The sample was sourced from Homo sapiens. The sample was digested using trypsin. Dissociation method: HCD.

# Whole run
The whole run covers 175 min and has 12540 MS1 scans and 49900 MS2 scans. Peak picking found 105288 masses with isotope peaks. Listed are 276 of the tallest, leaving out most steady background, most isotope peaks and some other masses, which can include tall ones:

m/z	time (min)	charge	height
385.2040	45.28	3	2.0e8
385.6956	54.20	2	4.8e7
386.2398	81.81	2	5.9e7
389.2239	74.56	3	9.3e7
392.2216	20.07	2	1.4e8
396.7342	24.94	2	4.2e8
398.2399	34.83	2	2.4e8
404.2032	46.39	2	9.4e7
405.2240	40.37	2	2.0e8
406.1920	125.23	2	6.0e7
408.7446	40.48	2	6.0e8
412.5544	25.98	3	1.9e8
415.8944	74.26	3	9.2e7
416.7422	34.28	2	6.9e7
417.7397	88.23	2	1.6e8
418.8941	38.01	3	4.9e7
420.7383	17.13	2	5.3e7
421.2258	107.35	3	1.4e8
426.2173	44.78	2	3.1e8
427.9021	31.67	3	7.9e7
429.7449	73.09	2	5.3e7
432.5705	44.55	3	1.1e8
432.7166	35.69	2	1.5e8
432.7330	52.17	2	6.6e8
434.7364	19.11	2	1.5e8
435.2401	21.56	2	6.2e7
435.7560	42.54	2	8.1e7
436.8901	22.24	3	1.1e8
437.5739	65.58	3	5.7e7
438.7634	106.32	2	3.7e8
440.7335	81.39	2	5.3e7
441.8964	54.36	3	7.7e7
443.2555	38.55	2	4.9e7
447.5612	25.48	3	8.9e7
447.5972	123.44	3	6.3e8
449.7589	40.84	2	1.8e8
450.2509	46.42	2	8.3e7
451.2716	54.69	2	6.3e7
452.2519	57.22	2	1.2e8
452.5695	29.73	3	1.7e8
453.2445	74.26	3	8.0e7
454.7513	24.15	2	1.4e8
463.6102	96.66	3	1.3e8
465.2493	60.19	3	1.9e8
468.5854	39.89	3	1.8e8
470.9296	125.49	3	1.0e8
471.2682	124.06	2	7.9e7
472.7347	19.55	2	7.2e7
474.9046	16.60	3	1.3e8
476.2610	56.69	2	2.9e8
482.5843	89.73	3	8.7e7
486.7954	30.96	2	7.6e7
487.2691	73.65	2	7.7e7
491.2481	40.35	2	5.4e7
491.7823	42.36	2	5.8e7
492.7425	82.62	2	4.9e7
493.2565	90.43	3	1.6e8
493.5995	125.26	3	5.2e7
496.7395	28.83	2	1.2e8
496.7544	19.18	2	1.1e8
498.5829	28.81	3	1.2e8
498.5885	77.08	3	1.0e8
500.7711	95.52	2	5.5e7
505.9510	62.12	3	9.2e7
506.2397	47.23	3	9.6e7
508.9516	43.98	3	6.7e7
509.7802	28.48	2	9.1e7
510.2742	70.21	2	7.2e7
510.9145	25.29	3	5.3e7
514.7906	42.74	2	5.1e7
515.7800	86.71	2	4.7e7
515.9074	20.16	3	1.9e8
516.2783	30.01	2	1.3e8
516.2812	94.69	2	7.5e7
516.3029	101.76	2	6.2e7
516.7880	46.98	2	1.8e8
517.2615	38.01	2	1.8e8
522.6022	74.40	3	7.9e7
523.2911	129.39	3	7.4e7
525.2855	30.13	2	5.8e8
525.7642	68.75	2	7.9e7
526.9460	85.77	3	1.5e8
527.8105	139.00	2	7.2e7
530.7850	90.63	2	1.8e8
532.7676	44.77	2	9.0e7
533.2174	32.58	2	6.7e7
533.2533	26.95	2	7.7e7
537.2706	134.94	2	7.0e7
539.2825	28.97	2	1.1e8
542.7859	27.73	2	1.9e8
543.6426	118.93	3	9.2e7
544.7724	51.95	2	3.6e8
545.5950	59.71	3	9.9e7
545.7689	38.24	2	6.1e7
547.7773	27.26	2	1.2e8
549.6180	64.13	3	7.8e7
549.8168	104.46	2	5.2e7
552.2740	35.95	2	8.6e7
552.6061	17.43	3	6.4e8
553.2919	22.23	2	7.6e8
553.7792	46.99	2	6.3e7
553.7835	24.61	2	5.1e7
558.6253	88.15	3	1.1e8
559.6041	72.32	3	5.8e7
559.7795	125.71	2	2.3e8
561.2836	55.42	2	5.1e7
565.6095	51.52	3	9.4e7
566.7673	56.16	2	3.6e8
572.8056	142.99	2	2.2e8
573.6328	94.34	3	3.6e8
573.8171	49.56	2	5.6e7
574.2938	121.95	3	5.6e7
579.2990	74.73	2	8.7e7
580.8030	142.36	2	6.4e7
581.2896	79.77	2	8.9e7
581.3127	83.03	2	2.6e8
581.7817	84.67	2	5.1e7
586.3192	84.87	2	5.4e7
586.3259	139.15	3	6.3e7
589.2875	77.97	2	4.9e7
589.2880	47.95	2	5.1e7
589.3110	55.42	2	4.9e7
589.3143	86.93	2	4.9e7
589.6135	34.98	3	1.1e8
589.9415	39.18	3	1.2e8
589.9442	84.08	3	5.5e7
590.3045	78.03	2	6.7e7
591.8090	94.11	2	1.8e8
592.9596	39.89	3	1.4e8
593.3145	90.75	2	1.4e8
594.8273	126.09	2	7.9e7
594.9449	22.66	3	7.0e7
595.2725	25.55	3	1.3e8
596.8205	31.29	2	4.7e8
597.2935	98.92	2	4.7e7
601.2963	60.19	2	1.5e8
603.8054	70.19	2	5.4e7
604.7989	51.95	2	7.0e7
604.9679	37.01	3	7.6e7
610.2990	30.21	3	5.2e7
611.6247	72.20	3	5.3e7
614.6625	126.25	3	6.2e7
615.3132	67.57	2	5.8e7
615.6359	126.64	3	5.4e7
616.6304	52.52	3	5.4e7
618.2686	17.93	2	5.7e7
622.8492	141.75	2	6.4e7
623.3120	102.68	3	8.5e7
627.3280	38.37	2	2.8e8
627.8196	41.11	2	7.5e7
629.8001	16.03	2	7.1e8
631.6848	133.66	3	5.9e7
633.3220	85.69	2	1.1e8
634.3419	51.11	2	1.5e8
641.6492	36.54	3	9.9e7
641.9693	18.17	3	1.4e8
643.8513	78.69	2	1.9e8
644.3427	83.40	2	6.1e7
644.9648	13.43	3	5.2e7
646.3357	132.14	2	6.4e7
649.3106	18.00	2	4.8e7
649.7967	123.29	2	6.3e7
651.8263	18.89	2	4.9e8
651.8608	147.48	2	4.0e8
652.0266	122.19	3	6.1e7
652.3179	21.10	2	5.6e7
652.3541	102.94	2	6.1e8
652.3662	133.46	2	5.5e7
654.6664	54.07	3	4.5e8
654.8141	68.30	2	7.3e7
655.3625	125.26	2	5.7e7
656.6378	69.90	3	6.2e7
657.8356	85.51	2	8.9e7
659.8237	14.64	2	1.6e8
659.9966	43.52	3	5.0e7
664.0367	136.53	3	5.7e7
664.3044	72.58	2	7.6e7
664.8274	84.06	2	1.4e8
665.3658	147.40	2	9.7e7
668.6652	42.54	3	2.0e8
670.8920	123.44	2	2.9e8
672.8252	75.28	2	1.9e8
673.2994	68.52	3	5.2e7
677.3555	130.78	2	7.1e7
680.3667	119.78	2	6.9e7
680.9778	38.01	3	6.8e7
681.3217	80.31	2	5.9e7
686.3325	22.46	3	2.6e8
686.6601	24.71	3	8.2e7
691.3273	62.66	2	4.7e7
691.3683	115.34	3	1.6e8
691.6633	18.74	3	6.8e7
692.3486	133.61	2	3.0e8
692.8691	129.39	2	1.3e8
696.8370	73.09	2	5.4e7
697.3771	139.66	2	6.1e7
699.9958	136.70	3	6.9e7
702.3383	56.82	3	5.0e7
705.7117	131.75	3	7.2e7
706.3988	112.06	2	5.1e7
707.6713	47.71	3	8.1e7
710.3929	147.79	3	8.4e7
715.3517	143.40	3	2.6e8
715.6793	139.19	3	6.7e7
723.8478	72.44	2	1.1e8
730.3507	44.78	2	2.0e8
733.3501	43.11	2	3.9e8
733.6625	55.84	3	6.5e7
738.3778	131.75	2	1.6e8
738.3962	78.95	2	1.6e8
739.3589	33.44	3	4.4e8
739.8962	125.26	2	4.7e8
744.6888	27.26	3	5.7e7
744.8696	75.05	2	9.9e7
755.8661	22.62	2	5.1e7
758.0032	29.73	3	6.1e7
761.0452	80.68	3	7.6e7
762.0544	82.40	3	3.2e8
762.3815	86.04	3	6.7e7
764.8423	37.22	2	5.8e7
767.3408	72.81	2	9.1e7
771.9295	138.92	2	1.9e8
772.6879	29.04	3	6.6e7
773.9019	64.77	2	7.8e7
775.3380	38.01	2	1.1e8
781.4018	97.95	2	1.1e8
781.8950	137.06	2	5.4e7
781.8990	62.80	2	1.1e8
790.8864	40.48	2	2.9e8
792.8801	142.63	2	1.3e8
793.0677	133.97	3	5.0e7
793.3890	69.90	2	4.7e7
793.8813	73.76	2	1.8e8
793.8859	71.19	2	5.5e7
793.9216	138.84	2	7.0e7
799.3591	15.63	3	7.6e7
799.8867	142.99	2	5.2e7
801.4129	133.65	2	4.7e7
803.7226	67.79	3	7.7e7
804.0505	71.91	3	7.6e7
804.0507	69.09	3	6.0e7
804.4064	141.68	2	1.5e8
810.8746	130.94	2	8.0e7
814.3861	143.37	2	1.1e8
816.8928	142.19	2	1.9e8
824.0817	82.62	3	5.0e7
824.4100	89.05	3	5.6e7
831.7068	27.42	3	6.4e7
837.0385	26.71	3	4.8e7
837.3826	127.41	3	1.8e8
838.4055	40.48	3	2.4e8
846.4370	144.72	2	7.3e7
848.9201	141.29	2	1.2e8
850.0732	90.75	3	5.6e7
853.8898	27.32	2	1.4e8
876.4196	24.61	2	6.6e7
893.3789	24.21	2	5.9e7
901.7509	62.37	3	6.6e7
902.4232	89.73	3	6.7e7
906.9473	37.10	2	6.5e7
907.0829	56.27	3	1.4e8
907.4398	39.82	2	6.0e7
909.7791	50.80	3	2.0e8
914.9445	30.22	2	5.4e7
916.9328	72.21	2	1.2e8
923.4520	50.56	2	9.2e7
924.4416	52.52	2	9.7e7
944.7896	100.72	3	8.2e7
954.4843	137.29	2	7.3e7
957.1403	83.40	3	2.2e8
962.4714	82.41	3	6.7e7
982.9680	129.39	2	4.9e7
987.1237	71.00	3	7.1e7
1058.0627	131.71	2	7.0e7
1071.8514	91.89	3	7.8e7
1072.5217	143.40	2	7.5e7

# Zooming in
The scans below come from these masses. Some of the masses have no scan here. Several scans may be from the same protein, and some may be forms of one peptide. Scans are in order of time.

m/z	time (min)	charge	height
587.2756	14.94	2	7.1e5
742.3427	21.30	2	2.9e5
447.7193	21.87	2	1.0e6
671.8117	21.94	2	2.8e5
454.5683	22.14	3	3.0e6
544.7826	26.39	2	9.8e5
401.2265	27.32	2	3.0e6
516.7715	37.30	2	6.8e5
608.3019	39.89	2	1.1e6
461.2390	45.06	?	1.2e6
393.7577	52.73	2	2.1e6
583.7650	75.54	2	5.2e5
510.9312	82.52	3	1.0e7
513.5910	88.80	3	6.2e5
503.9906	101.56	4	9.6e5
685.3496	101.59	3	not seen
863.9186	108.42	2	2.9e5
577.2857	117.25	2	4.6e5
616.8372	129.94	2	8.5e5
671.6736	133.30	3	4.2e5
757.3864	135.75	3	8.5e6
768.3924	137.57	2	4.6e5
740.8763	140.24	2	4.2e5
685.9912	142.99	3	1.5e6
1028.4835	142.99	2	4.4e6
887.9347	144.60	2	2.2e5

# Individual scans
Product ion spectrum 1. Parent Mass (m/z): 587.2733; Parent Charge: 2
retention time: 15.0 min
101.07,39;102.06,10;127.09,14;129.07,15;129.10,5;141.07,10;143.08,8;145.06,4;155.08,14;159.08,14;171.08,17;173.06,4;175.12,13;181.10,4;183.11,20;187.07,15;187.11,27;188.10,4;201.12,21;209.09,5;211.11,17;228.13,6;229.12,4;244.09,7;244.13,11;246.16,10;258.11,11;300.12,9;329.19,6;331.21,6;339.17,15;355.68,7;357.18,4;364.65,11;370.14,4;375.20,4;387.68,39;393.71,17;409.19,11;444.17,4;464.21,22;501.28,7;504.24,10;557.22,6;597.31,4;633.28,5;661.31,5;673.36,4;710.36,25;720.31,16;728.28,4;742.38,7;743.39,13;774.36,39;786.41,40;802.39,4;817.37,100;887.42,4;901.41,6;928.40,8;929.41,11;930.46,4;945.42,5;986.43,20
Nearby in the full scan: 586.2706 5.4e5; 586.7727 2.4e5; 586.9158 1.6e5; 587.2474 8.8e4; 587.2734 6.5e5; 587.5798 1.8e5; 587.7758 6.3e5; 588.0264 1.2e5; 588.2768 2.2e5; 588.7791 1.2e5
Call: EVQPSEEEAR (99%)
Source protein: Receptor-type tyrosine-protein phosphatase N2 (PTPRN2, Q92932)
Peak labels: y1 (175.12) | y2 (246.16) | y3 (375.20) | y4 (504.24) | y5 (633.28) | y6 (720.31) | y7 (817.37) | y7^2 (409.19) | y8 (945.42) | b2 (229.12) | b3 (357.18) | y8-18^2 (464.21) | b2-18 (211.11) | b3-18 (339.17) | a1 (102.06) | a2 (201.12) | imm Q (101.07)

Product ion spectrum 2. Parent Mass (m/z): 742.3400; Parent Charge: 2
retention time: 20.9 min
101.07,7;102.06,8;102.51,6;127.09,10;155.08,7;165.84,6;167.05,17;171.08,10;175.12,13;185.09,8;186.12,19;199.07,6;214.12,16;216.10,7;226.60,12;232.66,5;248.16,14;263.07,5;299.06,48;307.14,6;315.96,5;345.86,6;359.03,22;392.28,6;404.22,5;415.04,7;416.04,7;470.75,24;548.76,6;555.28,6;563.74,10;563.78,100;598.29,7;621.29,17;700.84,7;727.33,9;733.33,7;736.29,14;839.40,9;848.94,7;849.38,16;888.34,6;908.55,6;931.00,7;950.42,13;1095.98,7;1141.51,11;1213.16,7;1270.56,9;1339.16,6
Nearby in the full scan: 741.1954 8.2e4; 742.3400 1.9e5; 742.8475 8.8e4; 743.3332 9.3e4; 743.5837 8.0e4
Call: NVESTNSNAYTQR (75%); or none of these (25%)
Source protein: Leucine zipper protein 1 (LUZP1, Q86V48), if the peptide is right
Peak labels: y1 (175.12) | y3 (404.22) | y7 (839.40) | y11 (1270.56) | b2 (214.12) | y5-17 (621.29) | a2 (186.12) | prec-18^2 (733.33) | imm Q (101.07) | imm E (102.06)

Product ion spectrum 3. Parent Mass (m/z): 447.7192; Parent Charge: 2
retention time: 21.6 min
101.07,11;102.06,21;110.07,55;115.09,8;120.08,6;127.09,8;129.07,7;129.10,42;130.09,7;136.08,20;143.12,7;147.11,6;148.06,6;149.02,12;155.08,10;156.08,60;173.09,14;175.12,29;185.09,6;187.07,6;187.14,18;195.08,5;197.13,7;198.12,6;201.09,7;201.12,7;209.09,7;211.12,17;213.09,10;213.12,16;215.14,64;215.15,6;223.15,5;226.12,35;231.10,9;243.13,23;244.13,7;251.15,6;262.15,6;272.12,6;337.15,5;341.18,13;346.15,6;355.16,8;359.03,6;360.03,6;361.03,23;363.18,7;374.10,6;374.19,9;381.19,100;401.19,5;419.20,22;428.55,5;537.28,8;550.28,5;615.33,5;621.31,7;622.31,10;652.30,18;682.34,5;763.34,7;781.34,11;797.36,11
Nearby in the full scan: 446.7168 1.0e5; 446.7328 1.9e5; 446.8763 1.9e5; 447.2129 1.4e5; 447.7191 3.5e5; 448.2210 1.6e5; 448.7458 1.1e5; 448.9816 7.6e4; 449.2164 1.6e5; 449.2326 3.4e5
Call: IEDGVPQH (98%)
Source protein: Collagen alpha-3(VI) chain (COL6A3, P12111)
Peak labels: y1 (156.08) | y3 (381.19) | y5 (537.28) | y6 (652.30) | y7 (781.34) | b2 (243.13) | y3-18 (363.18) | y7-18 (763.34) | a2 (215.14) | DGV internal (272.12) | imm Q (101.07) | imm E (102.06) | imm H (110.07)

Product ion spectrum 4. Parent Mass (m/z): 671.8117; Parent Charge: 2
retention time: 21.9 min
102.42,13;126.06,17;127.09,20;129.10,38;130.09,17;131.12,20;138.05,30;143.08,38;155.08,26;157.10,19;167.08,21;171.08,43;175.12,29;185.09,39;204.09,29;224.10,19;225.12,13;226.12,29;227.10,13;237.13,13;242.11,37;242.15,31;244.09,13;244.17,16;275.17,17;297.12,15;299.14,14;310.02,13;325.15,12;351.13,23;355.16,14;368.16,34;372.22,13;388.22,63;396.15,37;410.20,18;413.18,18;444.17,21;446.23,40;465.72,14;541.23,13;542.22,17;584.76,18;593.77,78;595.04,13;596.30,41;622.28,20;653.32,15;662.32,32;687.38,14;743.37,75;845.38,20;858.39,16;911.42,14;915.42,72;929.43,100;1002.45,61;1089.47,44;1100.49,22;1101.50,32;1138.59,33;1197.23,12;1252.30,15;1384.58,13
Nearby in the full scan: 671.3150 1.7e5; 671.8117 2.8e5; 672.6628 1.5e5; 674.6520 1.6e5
Call: VGPSSGDAPEPSSR (90%)
Source protein: Leucine zipper protein 1 (LUZP1, Q86V48)
Peak labels: y1 (175.12) | y4 (446.23) | y7 (743.37) | y8 (858.39) | y9 (915.42) | y10 (1002.45) | y11 (1089.47) | y12^2 (593.77) | y13^2 (622.28) | b2 (157.10) | y12-18^2 (584.76) | b5-18 (410.20) | a2 (129.10) | GPS-18 internal (224.10) | GPS internal (242.11) | GDA internal (244.09) | PSSGD internal (444.17)

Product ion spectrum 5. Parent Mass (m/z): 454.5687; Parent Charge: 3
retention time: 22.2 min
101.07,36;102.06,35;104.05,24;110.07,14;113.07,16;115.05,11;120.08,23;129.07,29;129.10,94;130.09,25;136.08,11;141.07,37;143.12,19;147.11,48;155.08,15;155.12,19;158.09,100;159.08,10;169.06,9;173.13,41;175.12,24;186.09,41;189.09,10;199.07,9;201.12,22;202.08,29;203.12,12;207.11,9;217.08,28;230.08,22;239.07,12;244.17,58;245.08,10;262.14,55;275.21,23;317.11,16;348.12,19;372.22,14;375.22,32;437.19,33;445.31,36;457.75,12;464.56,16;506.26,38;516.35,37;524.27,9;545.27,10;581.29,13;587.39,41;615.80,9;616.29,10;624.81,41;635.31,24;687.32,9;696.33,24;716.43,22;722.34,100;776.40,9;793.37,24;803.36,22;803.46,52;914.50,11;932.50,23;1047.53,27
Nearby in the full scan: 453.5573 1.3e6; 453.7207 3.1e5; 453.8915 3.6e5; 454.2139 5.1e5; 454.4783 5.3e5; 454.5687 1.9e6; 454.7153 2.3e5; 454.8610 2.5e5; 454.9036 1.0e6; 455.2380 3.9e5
Call: LSNDESEAAGLKK (99%)
Source protein: PH and SEC7 domain-containing protein 3 (PSD3, Q9NYI0)
Peak labels: y1 (147.11) | y2 (275.21) | y4 (445.31) | y5 (516.35) | y6 (587.39) | y7 (716.43) | y8 (803.46) | y9 (932.50) | y10 (1047.53) | y10^2 (524.27) | y11^2 (581.29) | y12^2 (624.81) | b2 (201.12) | y1-18 (129.10) | y1-17 (130.09) | y9-18 (914.50) | y9-18^2 (457.75) | y12-18^2 (615.80) | y12-17^2 (616.29) | a2 (173.13) | SND internal (317.11) | imm E (102.06)

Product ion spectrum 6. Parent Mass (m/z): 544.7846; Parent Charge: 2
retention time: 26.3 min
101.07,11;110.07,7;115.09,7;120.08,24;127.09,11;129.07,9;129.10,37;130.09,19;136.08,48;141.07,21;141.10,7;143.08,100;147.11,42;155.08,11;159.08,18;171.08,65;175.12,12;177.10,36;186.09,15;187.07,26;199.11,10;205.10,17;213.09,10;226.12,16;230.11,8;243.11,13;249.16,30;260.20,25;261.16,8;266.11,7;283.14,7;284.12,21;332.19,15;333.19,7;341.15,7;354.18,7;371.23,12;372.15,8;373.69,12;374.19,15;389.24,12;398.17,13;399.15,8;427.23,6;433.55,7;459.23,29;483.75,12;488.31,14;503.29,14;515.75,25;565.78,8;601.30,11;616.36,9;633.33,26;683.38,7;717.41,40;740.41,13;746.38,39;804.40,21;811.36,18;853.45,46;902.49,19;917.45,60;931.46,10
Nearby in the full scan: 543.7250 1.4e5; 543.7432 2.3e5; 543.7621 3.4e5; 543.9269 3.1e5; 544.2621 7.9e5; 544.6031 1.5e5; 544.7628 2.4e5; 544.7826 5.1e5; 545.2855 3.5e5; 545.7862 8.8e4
Call: ADGQTQVEIK (99%)
Source protein: Stress-70 protein, mitochondrial (HSPA9, P38646)
Peak labels: y1 (147.11) | y2 (260.20) | y3 (389.24) | y4 (488.31) | y5 (616.36) | y6 (717.41) | y8 (902.49) | b2 (187.07) | b4 (372.15) | y1-18 (129.10) | y1-17 (130.09) | y3-18 (371.23) | b8-18 (811.36) | a2 (159.08) | imm Q (101.07)

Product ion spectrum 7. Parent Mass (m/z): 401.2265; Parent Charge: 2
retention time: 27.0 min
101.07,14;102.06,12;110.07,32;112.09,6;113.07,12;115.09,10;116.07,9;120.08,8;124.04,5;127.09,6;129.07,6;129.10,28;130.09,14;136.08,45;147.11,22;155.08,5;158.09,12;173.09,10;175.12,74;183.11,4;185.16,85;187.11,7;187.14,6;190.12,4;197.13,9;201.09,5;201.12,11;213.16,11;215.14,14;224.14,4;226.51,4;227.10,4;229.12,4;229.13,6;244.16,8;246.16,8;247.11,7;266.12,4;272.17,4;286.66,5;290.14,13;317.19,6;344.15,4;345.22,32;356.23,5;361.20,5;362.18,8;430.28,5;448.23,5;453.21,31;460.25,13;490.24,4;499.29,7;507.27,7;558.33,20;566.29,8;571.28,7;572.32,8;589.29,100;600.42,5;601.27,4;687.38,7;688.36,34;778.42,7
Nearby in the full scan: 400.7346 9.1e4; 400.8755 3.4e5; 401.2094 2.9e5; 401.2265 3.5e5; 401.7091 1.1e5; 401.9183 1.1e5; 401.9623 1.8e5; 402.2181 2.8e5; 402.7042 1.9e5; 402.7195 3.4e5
Call: LVEDVAR (99%)
Source protein: Receptor-type tyrosine-protein phosphatase N2 (PTPRN2, Q92932)
Peak labels: y1 (175.12) | y2 (246.16) | y3 (345.22) | y4 (460.25) | y5 (589.29) | y6 (688.36) | b2 (213.16) | y1-17 (158.09) | y2-17 (229.13) | y5-18 (571.28) | a2 (185.16) | VE-28 internal (201.12) | VE internal (229.12) | VED internal (344.15) | imm E (102.06) | imm R-17 (112.09)

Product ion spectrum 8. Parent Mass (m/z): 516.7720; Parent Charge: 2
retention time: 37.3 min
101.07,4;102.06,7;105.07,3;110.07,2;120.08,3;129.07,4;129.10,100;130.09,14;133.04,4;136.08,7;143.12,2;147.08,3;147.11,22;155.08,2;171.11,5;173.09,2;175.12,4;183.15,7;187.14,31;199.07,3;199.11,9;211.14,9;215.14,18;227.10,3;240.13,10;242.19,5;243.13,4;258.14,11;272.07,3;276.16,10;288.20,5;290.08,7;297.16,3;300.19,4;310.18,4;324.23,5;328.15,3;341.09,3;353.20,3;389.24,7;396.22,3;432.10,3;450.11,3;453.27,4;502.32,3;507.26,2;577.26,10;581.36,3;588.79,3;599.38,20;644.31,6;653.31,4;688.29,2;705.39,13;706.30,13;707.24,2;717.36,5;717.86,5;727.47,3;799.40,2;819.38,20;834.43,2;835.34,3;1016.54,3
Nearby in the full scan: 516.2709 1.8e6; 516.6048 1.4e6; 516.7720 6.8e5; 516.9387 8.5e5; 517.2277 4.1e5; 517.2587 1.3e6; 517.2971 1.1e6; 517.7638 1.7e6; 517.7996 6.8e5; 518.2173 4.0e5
Call: TPEPGAAVYK (55%); or none of these (45%)
Source protein: PH and SEC7 domain-containing protein 1 (PSD, A5PKW4), if the peptide is right
Peak labels: y1 (147.11) | y2 (310.18) | y7 (705.39) | y7^2 (353.20) | y8 (834.43) | b2 (199.11) | b3 (328.15) | y1-18 (129.10) | y1-17 (130.09) | a2 (171.11) | imm E (102.06) | imm Y (136.08)

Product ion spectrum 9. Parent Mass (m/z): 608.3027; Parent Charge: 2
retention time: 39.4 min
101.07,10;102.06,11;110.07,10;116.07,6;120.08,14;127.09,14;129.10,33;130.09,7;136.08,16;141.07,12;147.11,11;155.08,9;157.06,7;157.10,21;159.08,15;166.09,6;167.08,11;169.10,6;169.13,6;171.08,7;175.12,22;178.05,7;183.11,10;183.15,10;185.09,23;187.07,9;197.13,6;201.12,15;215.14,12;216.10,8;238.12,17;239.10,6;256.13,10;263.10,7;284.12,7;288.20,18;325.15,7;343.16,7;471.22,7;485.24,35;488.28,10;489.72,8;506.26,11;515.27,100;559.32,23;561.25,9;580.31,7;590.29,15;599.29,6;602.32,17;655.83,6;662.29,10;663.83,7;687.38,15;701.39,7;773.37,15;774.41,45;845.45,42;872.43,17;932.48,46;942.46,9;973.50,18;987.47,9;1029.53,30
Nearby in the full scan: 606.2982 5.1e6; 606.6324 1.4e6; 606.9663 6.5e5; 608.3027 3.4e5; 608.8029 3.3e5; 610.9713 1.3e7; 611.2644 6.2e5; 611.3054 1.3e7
Call: GEPSASQAAELR (99%)
Source protein: ADP-ribose glycohydrolase MACROD1 (MACROD1, Q9BQ69)
Peak labels: y1 (175.12) | y2 (288.20) | y4 (488.28) | y5 (559.32) | y6 (687.38) | y7 (774.41) | y8 (845.45) | y9 (932.48) | y10 (1029.53) | y10^2 (515.27) | b2 (187.07) | b3 (284.12) | y10-18^2 (506.26) | a2 (159.08) | a3 (256.13) | prec-18^2 (599.29) | PS-28 internal (157.10) | PS-18 internal (167.08) | PS internal (185.09) | SQ internal (216.10) | PSAS internal (343.16) | PSASQ internal (471.22) | imm Q (101.07) | imm E (102.06)

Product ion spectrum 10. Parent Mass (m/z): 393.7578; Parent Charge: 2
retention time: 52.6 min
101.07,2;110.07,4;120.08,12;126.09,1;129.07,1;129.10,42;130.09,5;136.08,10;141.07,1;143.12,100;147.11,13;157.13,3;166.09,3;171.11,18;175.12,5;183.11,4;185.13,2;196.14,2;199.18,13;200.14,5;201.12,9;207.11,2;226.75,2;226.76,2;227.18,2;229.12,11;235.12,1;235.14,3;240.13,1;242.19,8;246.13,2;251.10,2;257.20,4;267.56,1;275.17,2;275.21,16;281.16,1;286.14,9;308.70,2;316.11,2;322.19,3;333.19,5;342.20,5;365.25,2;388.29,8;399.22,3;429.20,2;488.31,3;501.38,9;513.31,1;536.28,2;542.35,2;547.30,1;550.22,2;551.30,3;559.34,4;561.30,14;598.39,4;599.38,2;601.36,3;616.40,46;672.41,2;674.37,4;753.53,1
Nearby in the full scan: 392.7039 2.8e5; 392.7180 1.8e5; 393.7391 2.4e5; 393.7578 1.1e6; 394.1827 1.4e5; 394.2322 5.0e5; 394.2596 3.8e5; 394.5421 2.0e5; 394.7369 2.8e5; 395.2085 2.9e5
Call: GIDLLKK (90%); or GLDLLKK (5%)
I/L variants: identical fragment masses.
Source protein: Matrin-3 (MATR3, P43243) (or a close relative)
Peak labels, assuming the first: y1 (147.11) | y2 (275.21) | y3 (388.29) | y4 (501.38) | y5 (616.40) | y5^2 (308.70) | y6^2 (365.25) | b2 (171.11) | b3 (286.14) | b4 (399.22) | y1-18 (129.10) | y1-17 (130.09) | y2-18 (257.20) | y5-18 (598.39) | y5-17 (599.38) | a2 (143.12) | LL-28 internal (199.18) | ID-28 internal (201.12) | LL internal (227.18) | ID internal (229.12) | LK internal (242.19) | IDL internal (342.20)

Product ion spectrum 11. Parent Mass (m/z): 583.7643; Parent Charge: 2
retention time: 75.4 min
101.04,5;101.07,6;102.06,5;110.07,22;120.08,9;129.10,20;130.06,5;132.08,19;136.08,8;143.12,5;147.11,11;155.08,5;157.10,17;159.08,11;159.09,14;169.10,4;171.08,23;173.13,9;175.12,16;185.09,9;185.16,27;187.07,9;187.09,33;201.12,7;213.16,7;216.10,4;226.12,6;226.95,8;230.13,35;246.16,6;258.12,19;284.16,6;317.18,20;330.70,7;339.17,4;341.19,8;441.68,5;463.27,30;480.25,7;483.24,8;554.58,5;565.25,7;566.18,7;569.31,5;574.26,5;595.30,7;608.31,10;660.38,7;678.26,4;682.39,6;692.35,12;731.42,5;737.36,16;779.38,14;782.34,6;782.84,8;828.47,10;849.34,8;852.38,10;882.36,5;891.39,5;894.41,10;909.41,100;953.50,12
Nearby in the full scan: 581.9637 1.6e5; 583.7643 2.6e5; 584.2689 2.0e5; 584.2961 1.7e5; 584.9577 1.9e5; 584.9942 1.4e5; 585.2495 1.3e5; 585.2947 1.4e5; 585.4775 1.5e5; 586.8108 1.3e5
Call: AWGDEQSAFR (99%)
Source protein: Gap junction alpha-1 protein (GJA1, P17302)
Peak labels: y1 (175.12) | y4 (480.25) | y5 (608.31) | y6 (737.36) | y7 (852.38) | y8 (909.41) | b2 (258.12) | y8-18 (891.39) | a2 (230.13) | imm Q (101.07) | imm E (102.06) | imm F (120.08) | imm W (159.09)

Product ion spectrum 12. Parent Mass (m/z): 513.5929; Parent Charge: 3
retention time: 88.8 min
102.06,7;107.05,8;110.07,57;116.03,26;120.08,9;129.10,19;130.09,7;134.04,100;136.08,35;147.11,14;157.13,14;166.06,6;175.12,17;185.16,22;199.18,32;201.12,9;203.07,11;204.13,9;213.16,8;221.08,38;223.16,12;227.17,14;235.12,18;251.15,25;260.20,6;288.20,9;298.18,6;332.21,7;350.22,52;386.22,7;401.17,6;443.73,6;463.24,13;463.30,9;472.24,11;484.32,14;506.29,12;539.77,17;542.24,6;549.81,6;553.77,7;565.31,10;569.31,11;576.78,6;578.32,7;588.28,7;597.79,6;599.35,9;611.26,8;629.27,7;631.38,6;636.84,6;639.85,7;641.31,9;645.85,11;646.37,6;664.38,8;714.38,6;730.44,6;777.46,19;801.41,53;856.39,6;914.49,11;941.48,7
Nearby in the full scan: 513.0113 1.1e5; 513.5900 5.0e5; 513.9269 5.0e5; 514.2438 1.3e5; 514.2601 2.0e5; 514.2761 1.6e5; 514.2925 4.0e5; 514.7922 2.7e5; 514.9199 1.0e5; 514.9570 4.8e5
Call: VIHLSNLPHSGYSD (99%)
Source protein: Matrin-3 (MATR3, P43243)
Peak labels: y1 (134.04) | y2 (221.08) | b2 (213.16) | b3 (350.22) | b4 (463.30) | b6 (664.38) | b7 (777.46) | b9^2 (506.29) | b10^2 (549.81) | b11^2 (578.32) | y1-18 (116.03) | y2-18 (203.07) | b3-18 (332.21) | b6-18 (646.37) | b11-18^2 (569.31) | a2 (185.16) | LS internal (201.12) | IH-28 internal (223.16) | PH internal (235.12) | IH internal (251.15) | PHSGY internal (542.24) | PHSGYS internal (629.27) | imm H (110.07) | imm Y (136.08)

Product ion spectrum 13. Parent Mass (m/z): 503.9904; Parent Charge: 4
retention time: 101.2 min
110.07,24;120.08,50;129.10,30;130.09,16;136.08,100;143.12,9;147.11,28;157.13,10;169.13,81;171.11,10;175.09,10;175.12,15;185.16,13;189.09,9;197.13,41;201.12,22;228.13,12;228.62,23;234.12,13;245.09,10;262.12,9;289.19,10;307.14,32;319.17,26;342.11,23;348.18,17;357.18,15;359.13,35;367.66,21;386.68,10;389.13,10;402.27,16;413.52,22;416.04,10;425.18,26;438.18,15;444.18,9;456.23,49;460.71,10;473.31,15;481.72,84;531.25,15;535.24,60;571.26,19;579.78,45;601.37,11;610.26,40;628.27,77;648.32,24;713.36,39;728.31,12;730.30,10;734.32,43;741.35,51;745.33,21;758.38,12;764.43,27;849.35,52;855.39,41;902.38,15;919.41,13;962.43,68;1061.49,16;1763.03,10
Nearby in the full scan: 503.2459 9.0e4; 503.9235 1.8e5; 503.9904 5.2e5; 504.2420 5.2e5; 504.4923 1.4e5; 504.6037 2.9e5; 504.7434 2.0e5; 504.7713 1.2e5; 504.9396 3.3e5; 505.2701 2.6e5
Call: DDRGPSLNPVLDYDHGSR (99%)
Source protein: Matrin-3 (MATR3, P43243)
Peak labels: y1 (175.12) | y3 (319.17) | y4 (456.23) | y4^2 (228.62) | y5 (571.26) | y6 (734.32) | y6^2 (367.66) | y7 (849.35) | y7^2 (425.18) | y8 (962.43) | y8^2 (481.72) | y9 (1061.49) | y9^2 (531.25) | y10^2 (579.78) | b4 (444.18) | b6 (628.27) | b7 (741.35) | b8 (855.39) | b5-18^2 (262.12) | b6-18 (610.26) | a7 (713.36) | PV-28 internal (169.13) | PV internal (197.13) | SL internal (201.12) | LN internal (228.13) | imm H (110.07) | imm Y (136.08)

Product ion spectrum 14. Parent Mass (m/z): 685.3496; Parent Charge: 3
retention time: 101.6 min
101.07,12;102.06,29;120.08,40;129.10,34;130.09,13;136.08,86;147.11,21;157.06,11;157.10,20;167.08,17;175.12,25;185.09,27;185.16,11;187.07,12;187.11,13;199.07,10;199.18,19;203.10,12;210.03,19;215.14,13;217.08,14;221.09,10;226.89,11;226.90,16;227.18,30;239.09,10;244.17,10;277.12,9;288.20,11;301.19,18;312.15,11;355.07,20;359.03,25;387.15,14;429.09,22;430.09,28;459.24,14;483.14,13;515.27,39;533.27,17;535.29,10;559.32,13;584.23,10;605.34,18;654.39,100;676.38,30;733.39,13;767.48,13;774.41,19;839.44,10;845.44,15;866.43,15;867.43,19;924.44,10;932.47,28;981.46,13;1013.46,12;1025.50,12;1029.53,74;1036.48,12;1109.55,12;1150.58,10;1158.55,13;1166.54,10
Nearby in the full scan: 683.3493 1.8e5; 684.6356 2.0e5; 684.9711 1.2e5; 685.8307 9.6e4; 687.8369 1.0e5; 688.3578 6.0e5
Relative to scan 9, the neutral mass is about 838.44 Da heavier. Shared peaks include scan 9's y1, y2, y5, y7, y8, y9, y10 and y10^2. Shifted by that mass: that scan's b2 to 1025.50 (b10 here).
Call: HTVGPIAYGEPSASQAAELR (99%)
Source protein: ADP-ribose glycohydrolase MACROD1 (MACROD1, Q9BQ69)
Peak labels: y1 (175.12) | y2 (288.20) | y5 (559.32) | y7 (774.41) | y8 (845.44) | y9 (932.47) | y10 (1029.53) | y10^2 (515.27) | b6 (605.34) | b7 (676.38) | b8 (839.44) | b10 (1025.50) | imm Q (101.07) | imm E (102.06) | imm Y (136.08)

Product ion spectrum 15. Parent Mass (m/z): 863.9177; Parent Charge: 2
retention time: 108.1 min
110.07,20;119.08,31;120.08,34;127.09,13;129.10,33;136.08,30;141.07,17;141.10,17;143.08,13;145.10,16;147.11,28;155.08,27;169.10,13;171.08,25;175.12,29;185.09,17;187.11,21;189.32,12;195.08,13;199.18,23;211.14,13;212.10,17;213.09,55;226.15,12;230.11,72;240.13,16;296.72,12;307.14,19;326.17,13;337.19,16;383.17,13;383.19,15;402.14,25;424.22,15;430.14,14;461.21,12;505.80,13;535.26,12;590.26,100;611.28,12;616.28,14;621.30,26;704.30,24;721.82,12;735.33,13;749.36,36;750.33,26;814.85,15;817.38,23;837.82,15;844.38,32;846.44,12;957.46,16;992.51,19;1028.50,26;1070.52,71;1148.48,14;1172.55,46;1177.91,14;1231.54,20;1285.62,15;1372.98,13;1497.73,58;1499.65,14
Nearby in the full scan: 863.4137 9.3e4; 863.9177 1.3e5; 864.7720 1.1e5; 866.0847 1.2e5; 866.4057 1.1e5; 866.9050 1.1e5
Call: TQPDLGSALYQENYK (99%)
Source protein: Methylcrotonoyl-CoA carboxylase beta chain, mitochondrial (MCCC2, Q9HCC0)
Peak labels: y1 (147.11) | y3 (424.22) | y6 (844.38) | y7 (957.46) | y8 (1028.50) | y10 (1172.55) | y11 (1285.62) | y13 (1497.73) | y13^2 (749.36) | b2 (230.11) | y1-18 (129.10) | b2-18 (212.10) | b2-17 (213.09) | PDL internal (326.17) | PDLG internal (383.19) | imm Y (136.08)

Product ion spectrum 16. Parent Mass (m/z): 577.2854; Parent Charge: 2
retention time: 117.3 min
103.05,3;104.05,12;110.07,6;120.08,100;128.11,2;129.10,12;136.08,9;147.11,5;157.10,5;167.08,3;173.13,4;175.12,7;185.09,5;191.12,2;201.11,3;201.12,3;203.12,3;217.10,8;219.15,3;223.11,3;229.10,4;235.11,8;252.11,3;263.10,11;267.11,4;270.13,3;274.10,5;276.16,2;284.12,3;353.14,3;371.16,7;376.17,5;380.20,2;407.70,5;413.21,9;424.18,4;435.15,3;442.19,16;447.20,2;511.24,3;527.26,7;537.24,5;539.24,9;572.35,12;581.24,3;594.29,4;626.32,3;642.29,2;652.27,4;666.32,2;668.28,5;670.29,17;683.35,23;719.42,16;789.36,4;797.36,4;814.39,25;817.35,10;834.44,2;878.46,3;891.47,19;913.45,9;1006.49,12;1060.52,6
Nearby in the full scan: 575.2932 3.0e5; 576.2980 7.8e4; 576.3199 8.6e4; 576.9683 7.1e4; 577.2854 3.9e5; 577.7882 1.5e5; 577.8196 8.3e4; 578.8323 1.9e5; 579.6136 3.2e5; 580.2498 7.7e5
Call: FDGDFGQIVR (99%)
Source protein: Elongation factor G, mitochondrial (GFM1, Q96RP9)
Peak labels: y1 (175.12) | y5 (572.35) | y6 (719.42) | y7 (834.44) | y8 (891.47) | y9 (1006.49) | b2 (263.10) | b4 (435.15) | a2 (235.11) | imm F (120.08)

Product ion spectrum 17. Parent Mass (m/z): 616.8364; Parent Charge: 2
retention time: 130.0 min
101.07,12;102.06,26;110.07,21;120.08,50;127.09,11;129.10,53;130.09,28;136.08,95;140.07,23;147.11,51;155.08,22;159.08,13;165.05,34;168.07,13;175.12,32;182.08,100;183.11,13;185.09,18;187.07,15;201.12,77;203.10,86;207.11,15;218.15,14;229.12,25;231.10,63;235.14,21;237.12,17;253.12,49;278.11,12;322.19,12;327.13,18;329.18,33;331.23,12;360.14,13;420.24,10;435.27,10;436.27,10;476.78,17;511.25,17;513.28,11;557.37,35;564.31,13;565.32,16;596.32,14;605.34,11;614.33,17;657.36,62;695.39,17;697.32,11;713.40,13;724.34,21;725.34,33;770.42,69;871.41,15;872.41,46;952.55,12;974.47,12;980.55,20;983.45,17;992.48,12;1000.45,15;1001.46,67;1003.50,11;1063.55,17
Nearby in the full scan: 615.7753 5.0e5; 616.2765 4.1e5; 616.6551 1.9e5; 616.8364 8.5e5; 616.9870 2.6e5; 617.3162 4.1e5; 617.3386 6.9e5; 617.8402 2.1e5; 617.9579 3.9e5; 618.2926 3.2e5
Call: YVIHTVGPIAY (99%)
Source protein: ADP-ribose glycohydrolase MACROD1 (MACROD1, Q9BQ69)
Peak labels: y1 (182.08) | y2 (253.12) | b4 (513.28) | b5 (614.33) | b6 (713.40) | b7 (770.42) | b9 (980.55) | b5-18 (596.32) | b6-18 (695.39) | a2 (235.14) | a9 (952.55) | imm H (110.07) | imm Y (136.08)

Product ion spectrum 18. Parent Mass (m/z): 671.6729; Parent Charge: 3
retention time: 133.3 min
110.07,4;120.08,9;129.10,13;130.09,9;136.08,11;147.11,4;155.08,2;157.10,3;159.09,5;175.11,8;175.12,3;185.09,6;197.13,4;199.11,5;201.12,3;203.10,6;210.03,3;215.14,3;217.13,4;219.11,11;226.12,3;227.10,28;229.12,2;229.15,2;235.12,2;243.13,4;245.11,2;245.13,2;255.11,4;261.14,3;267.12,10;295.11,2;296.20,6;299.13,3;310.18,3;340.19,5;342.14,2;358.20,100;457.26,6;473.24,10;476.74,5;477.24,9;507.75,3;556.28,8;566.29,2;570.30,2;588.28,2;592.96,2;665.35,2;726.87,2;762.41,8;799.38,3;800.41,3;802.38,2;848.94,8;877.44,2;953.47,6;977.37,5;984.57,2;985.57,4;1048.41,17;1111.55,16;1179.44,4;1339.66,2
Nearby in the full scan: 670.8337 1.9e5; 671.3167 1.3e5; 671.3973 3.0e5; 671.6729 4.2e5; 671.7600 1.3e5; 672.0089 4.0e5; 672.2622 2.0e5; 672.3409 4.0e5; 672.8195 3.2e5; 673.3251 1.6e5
Call: TTNPFLDIPHDPNAAVYK (99%)
Source protein: PH and SEC7 domain-containing protein 3 (PSD3, Q9NYI0)
Peak labels: y1 (147.11) | y2 (310.18) | y7 (762.41) | y8 (877.44) | y9^2 (507.75) | y10 (1111.55) | y10^2 (556.28) | y12 (1339.66) | y13^2 (726.87) | y14^2 (800.41) | y15^2 (848.94) | y15^3 (566.29) | b2 (203.10) | y1-18 (129.10) | y1-17 (130.09) | b2-18 (185.09) | b3-18 (299.13) | a2 (175.11) | PFLD internal (473.24) | imm H (110.07) | imm F (120.08) | imm Y (136.08)

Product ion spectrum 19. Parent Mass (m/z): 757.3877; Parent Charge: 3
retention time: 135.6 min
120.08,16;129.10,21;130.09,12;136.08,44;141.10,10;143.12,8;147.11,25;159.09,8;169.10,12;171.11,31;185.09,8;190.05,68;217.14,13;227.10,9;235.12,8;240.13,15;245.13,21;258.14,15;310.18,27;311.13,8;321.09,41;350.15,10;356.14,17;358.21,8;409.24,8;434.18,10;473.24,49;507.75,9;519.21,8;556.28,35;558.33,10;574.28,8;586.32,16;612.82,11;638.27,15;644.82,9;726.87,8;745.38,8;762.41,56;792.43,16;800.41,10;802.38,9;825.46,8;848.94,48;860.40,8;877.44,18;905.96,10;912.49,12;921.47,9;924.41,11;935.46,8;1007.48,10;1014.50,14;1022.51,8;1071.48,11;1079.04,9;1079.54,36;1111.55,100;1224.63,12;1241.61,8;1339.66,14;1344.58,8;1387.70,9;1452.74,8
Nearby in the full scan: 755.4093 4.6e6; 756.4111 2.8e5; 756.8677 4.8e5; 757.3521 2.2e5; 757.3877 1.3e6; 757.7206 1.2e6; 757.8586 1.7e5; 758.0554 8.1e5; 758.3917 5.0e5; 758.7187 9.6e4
Compared with scan 18, this peptide measures about 257.14 Da heavier. Shared peaks include scan 18's y8, y9^2, y10, y10^2, y12, y13^2, y14^2 and y15^2.
Call: IGSTTNPFLDIPHDPNAAVYK (99%)
Source protein: PH and SEC7 domain-containing protein 3 (PSD3, Q9NYI0)
Peak labels: y1 (147.11) | y2 (310.18) | y3 (409.24) | y7 (762.41) | y8 (877.44) | y9 (1014.50) | y9^2 (507.75) | y10 (1111.55) | y10^2 (556.28) | y11 (1224.63) | y11^2 (612.82) | y12 (1339.66) | y13 (1452.74) | y13^2 (726.87) | y14^2 (800.41) | y15^2 (848.94) | y16^2 (905.96) | y20^2 (1079.04) | b2 (171.11) | b3 (258.14) | b6 (574.28) | y1-18 (129.10) | y1-17 (130.09) | y7-17 (745.38) | b3-18 (240.13) | a2 (143.12) | PH internal (235.12) | PF internal (245.13) | PHD internal (350.15) | PFL internal (358.21) | PFLD internal (473.24) | PFLDI internal (586.32) | imm F (120.08) | imm Y (136.08)

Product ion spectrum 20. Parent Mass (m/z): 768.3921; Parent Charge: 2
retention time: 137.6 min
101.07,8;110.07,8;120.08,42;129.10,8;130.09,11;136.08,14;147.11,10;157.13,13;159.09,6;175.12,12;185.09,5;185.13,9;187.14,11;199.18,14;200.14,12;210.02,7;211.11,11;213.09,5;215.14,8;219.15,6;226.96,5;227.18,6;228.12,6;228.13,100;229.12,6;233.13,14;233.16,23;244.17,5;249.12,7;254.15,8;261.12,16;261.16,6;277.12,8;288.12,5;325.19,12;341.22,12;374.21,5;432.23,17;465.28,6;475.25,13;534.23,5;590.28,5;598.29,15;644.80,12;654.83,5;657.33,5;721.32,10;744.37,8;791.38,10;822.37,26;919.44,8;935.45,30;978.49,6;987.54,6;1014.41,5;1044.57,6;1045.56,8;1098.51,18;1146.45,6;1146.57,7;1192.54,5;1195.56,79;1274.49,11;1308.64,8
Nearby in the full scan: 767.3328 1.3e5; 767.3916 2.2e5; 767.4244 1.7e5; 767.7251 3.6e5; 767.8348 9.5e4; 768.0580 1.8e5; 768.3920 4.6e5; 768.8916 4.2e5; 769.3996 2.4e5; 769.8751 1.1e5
Call: INLPYLTMDSSGPK (99%)
Source protein: Stress-70 protein, mitochondrial (HSPA9, P38646)
Peak labels: y1 (147.11) | y2 (244.17) | y5 (475.25) | y6 (590.28) | y7 (721.32) | y8 (822.37) | y9 (935.45) | y10 (1098.51) | y11 (1195.56) | y11^2 (598.29) | y12 (1308.64) | y12^2 (654.83) | b2 (228.13) | b3 (341.22) | y1-18 (129.10) | y1-17 (130.09) | b2-17 (211.11) | a2 (200.14) | LT-28 internal (187.14) | LT internal (215.14) | PY-28 internal (233.13) | PY internal (261.12) | NLP internal (325.19) | LPY internal (374.21) | imm Y (136.08)

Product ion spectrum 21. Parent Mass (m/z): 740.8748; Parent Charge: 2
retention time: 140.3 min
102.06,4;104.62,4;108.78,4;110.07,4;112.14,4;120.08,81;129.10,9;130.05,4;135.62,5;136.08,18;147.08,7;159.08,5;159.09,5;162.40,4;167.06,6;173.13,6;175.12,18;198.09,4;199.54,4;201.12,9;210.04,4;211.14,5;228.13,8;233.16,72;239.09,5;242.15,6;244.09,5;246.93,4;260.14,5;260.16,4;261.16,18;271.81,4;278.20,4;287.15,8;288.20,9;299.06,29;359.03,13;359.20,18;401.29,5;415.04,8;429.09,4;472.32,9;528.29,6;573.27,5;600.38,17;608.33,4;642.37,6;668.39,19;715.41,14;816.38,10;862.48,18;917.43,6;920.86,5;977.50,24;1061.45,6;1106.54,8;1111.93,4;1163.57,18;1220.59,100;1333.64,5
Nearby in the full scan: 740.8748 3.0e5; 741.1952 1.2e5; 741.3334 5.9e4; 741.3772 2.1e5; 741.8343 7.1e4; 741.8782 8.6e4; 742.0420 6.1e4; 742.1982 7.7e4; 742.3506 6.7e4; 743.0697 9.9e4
Call: FLGGEDFDQALLR (99%)
Source protein: Stress-70 protein, mitochondrial (HSPA9, P38646)
Peak labels: y1 (175.12) | y2 (288.20) | y3 (401.29) | y4 (472.32) | y5 (600.38) | y6 (715.41) | y7 (862.48) | y8 (977.50) | y9 (1106.54) | y10 (1163.57) | y11 (1220.59) | b2 (261.16) | a2 (233.16) | LGG internal (228.13) | DQ internal (244.09) | imm E (102.06) | imm F (120.08)

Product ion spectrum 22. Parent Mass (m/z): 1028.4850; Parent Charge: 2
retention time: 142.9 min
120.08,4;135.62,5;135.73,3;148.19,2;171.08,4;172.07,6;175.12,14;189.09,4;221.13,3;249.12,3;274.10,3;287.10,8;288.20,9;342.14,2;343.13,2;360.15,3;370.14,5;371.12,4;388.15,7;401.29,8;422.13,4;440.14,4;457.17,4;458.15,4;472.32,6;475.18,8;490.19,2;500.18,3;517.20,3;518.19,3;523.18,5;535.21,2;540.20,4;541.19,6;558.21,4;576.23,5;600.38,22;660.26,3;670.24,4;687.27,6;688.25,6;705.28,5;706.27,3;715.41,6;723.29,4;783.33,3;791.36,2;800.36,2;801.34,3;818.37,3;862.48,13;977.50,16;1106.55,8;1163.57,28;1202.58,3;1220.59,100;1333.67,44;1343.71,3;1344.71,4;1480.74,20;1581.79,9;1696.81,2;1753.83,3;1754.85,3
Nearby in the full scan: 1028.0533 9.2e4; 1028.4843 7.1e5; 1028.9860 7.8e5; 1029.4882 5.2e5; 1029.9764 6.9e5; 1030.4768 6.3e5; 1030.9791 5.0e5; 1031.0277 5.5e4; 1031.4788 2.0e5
Relative to scan 21, this peptide measures about 575.22 Da heavier. Shared peaks include that scan's y4, y5, y6, y7, y8, y9, y10 and y11.
Call: STNGDTFLGGEDFDQALLR (99%)
Source protein: Stress-70 protein, mitochondrial (HSPA9, P38646)
Peak labels: y1 (175.12) | y2 (288.20) | y3 (401.29) | y4 (472.32) | y5 (600.38) | y6 (715.41) | y7 (862.48) | y8 (977.50) | y9 (1106.55) | y10 (1163.57) | y11 (1220.59) | y12 (1333.67) | y13 (1480.74) | y14 (1581.79) | y15 (1696.81) | y16 (1753.83) | b2 (189.09) | b4 (360.15) | b5 (475.18) | b6 (576.23) | b7 (723.29) | y11-18 (1202.58) | b2-18 (171.08) | b4-18 (342.14) | b4-17 (343.13) | b5-18 (457.17) | b5-17 (458.15) | b6-18 (558.21) | b7-18 (705.28) | b7-17 (706.27) | b8-18 (818.37) | NG internal (172.07) | TF-28 internal (221.13) | TF internal (249.12) | GDT internal (274.10) | NGD internal (287.10) | TNGD internal (388.15) | imm F (120.08)

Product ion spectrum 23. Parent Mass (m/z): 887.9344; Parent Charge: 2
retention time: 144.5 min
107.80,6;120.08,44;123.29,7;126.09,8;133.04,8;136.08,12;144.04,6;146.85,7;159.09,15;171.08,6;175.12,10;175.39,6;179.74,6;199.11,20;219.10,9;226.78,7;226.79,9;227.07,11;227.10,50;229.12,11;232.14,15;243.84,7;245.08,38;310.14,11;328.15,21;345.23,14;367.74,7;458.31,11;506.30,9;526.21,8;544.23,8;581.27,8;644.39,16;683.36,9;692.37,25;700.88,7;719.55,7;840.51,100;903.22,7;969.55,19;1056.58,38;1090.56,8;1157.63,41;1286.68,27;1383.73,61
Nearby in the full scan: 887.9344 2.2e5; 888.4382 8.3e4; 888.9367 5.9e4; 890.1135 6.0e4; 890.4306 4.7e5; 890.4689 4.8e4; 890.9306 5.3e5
Call: EDFPETSEPVWILGR (99%)
Source protein: Cysteine protease ATG4B (ATG4B, Q9Y4P1)
Peak labels: y1 (175.12) | y2 (232.14) | y3 (345.23) | y4 (458.31) | y5 (644.39) | y7 (840.51) | y8 (969.55) | y9 (1056.58) | y10 (1157.63) | y11 (1286.68) | y12 (1383.73) | y12^2 (692.37) | b2 (245.08) | y12-18^2 (683.36) | b2-18 (227.07) | PE-28 internal (199.11) | PE internal (227.10) | PET-18 internal (310.14) | PET internal (328.15) | PETSE internal (544.23) | imm F (120.08) | imm W (159.09)

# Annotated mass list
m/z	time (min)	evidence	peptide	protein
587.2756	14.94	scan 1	EVQPSEEEAR	PTPRN2
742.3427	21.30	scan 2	NVESTNSNAYTQR (uncertain)	LUZP1, if the peptide is right
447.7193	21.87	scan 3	IEDGVPQH	COL6A3
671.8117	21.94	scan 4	VGPSSGDAPEPSSR	LUZP1
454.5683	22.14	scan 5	LSNDESEAAGLKK	PSD3
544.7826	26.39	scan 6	ADGQTQVEIK	HSPA9
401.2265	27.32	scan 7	LVEDVAR	PTPRN2
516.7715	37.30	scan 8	TPEPGAAVYK (uncertain)	PSD, if the peptide is right
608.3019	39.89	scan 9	GEPSASQAAELR	MACROD1
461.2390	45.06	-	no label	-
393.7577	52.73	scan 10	GIDLLKK	MATR3 (or a close relative)
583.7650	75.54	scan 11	AWGDEQSAFR	GJA1
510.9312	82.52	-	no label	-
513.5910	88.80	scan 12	VIHLSNLPHSGYSD	MATR3
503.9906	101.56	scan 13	DDRGPSLNPVLDYDHGSR	MATR3
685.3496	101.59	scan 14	HTVGPIAYGEPSASQAAELR	MACROD1
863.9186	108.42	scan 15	TQPDLGSALYQENYK	MCCC2
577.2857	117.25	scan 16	FDGDFGQIVR	GFM1
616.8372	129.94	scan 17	YVIHTVGPIAY	MACROD1
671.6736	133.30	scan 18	TTNPFLDIPHDPNAAVYK	PSD3
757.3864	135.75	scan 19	IGSTTNPFLDIPHDPNAAVYK	PSD3
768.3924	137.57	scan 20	INLPYLTMDSSGPK	HSPA9
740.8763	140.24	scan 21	FLGGEDFDQALLR	HSPA9
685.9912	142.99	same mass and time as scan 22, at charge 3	STNGDTFLGGEDFDQALLR	HSPA9
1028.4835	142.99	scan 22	STNGDTFLGGEDFDQALLR	HSPA9
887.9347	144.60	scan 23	EDFPETSEPVWILGR	ATG4B

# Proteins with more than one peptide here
- Scans 1 and 7: 2 peptides of Receptor-type tyrosine-protein phosphatase N2 (PTPRN2, Q92932). These scans cover residues 502-511 and 529-535 of its 1015 residues.
- Scans 5, 18 and 19: 3 peptides of PH and SEC7 domain-containing protein 3 (PSD3, Q9NYI0). These scans cover residues 768-788 and 996-1008 of its 1048 residues.
- Scans 6, 20, 21 and 22: 4 peptides of Stress-70 protein, mitochondrial (HSPA9, P38646). These scans cover residues 266-284, 327-340 and 476-485 of its 679 residues.
- Scans 9, 14 and 17: 3 peptides of ADP-ribose glycohydrolase MACROD1 (MACROD1, Q9BQ69). These scans cover residues 222-244 of its 325 residues.
- Scans 10, 12 and 13: 3 peptides of Matrin-3 (MATR3, P43243). These scans cover residues 190-207, 497-510 and 583-589 of its 847 residues. 1 of the peptides could also come from a close relative.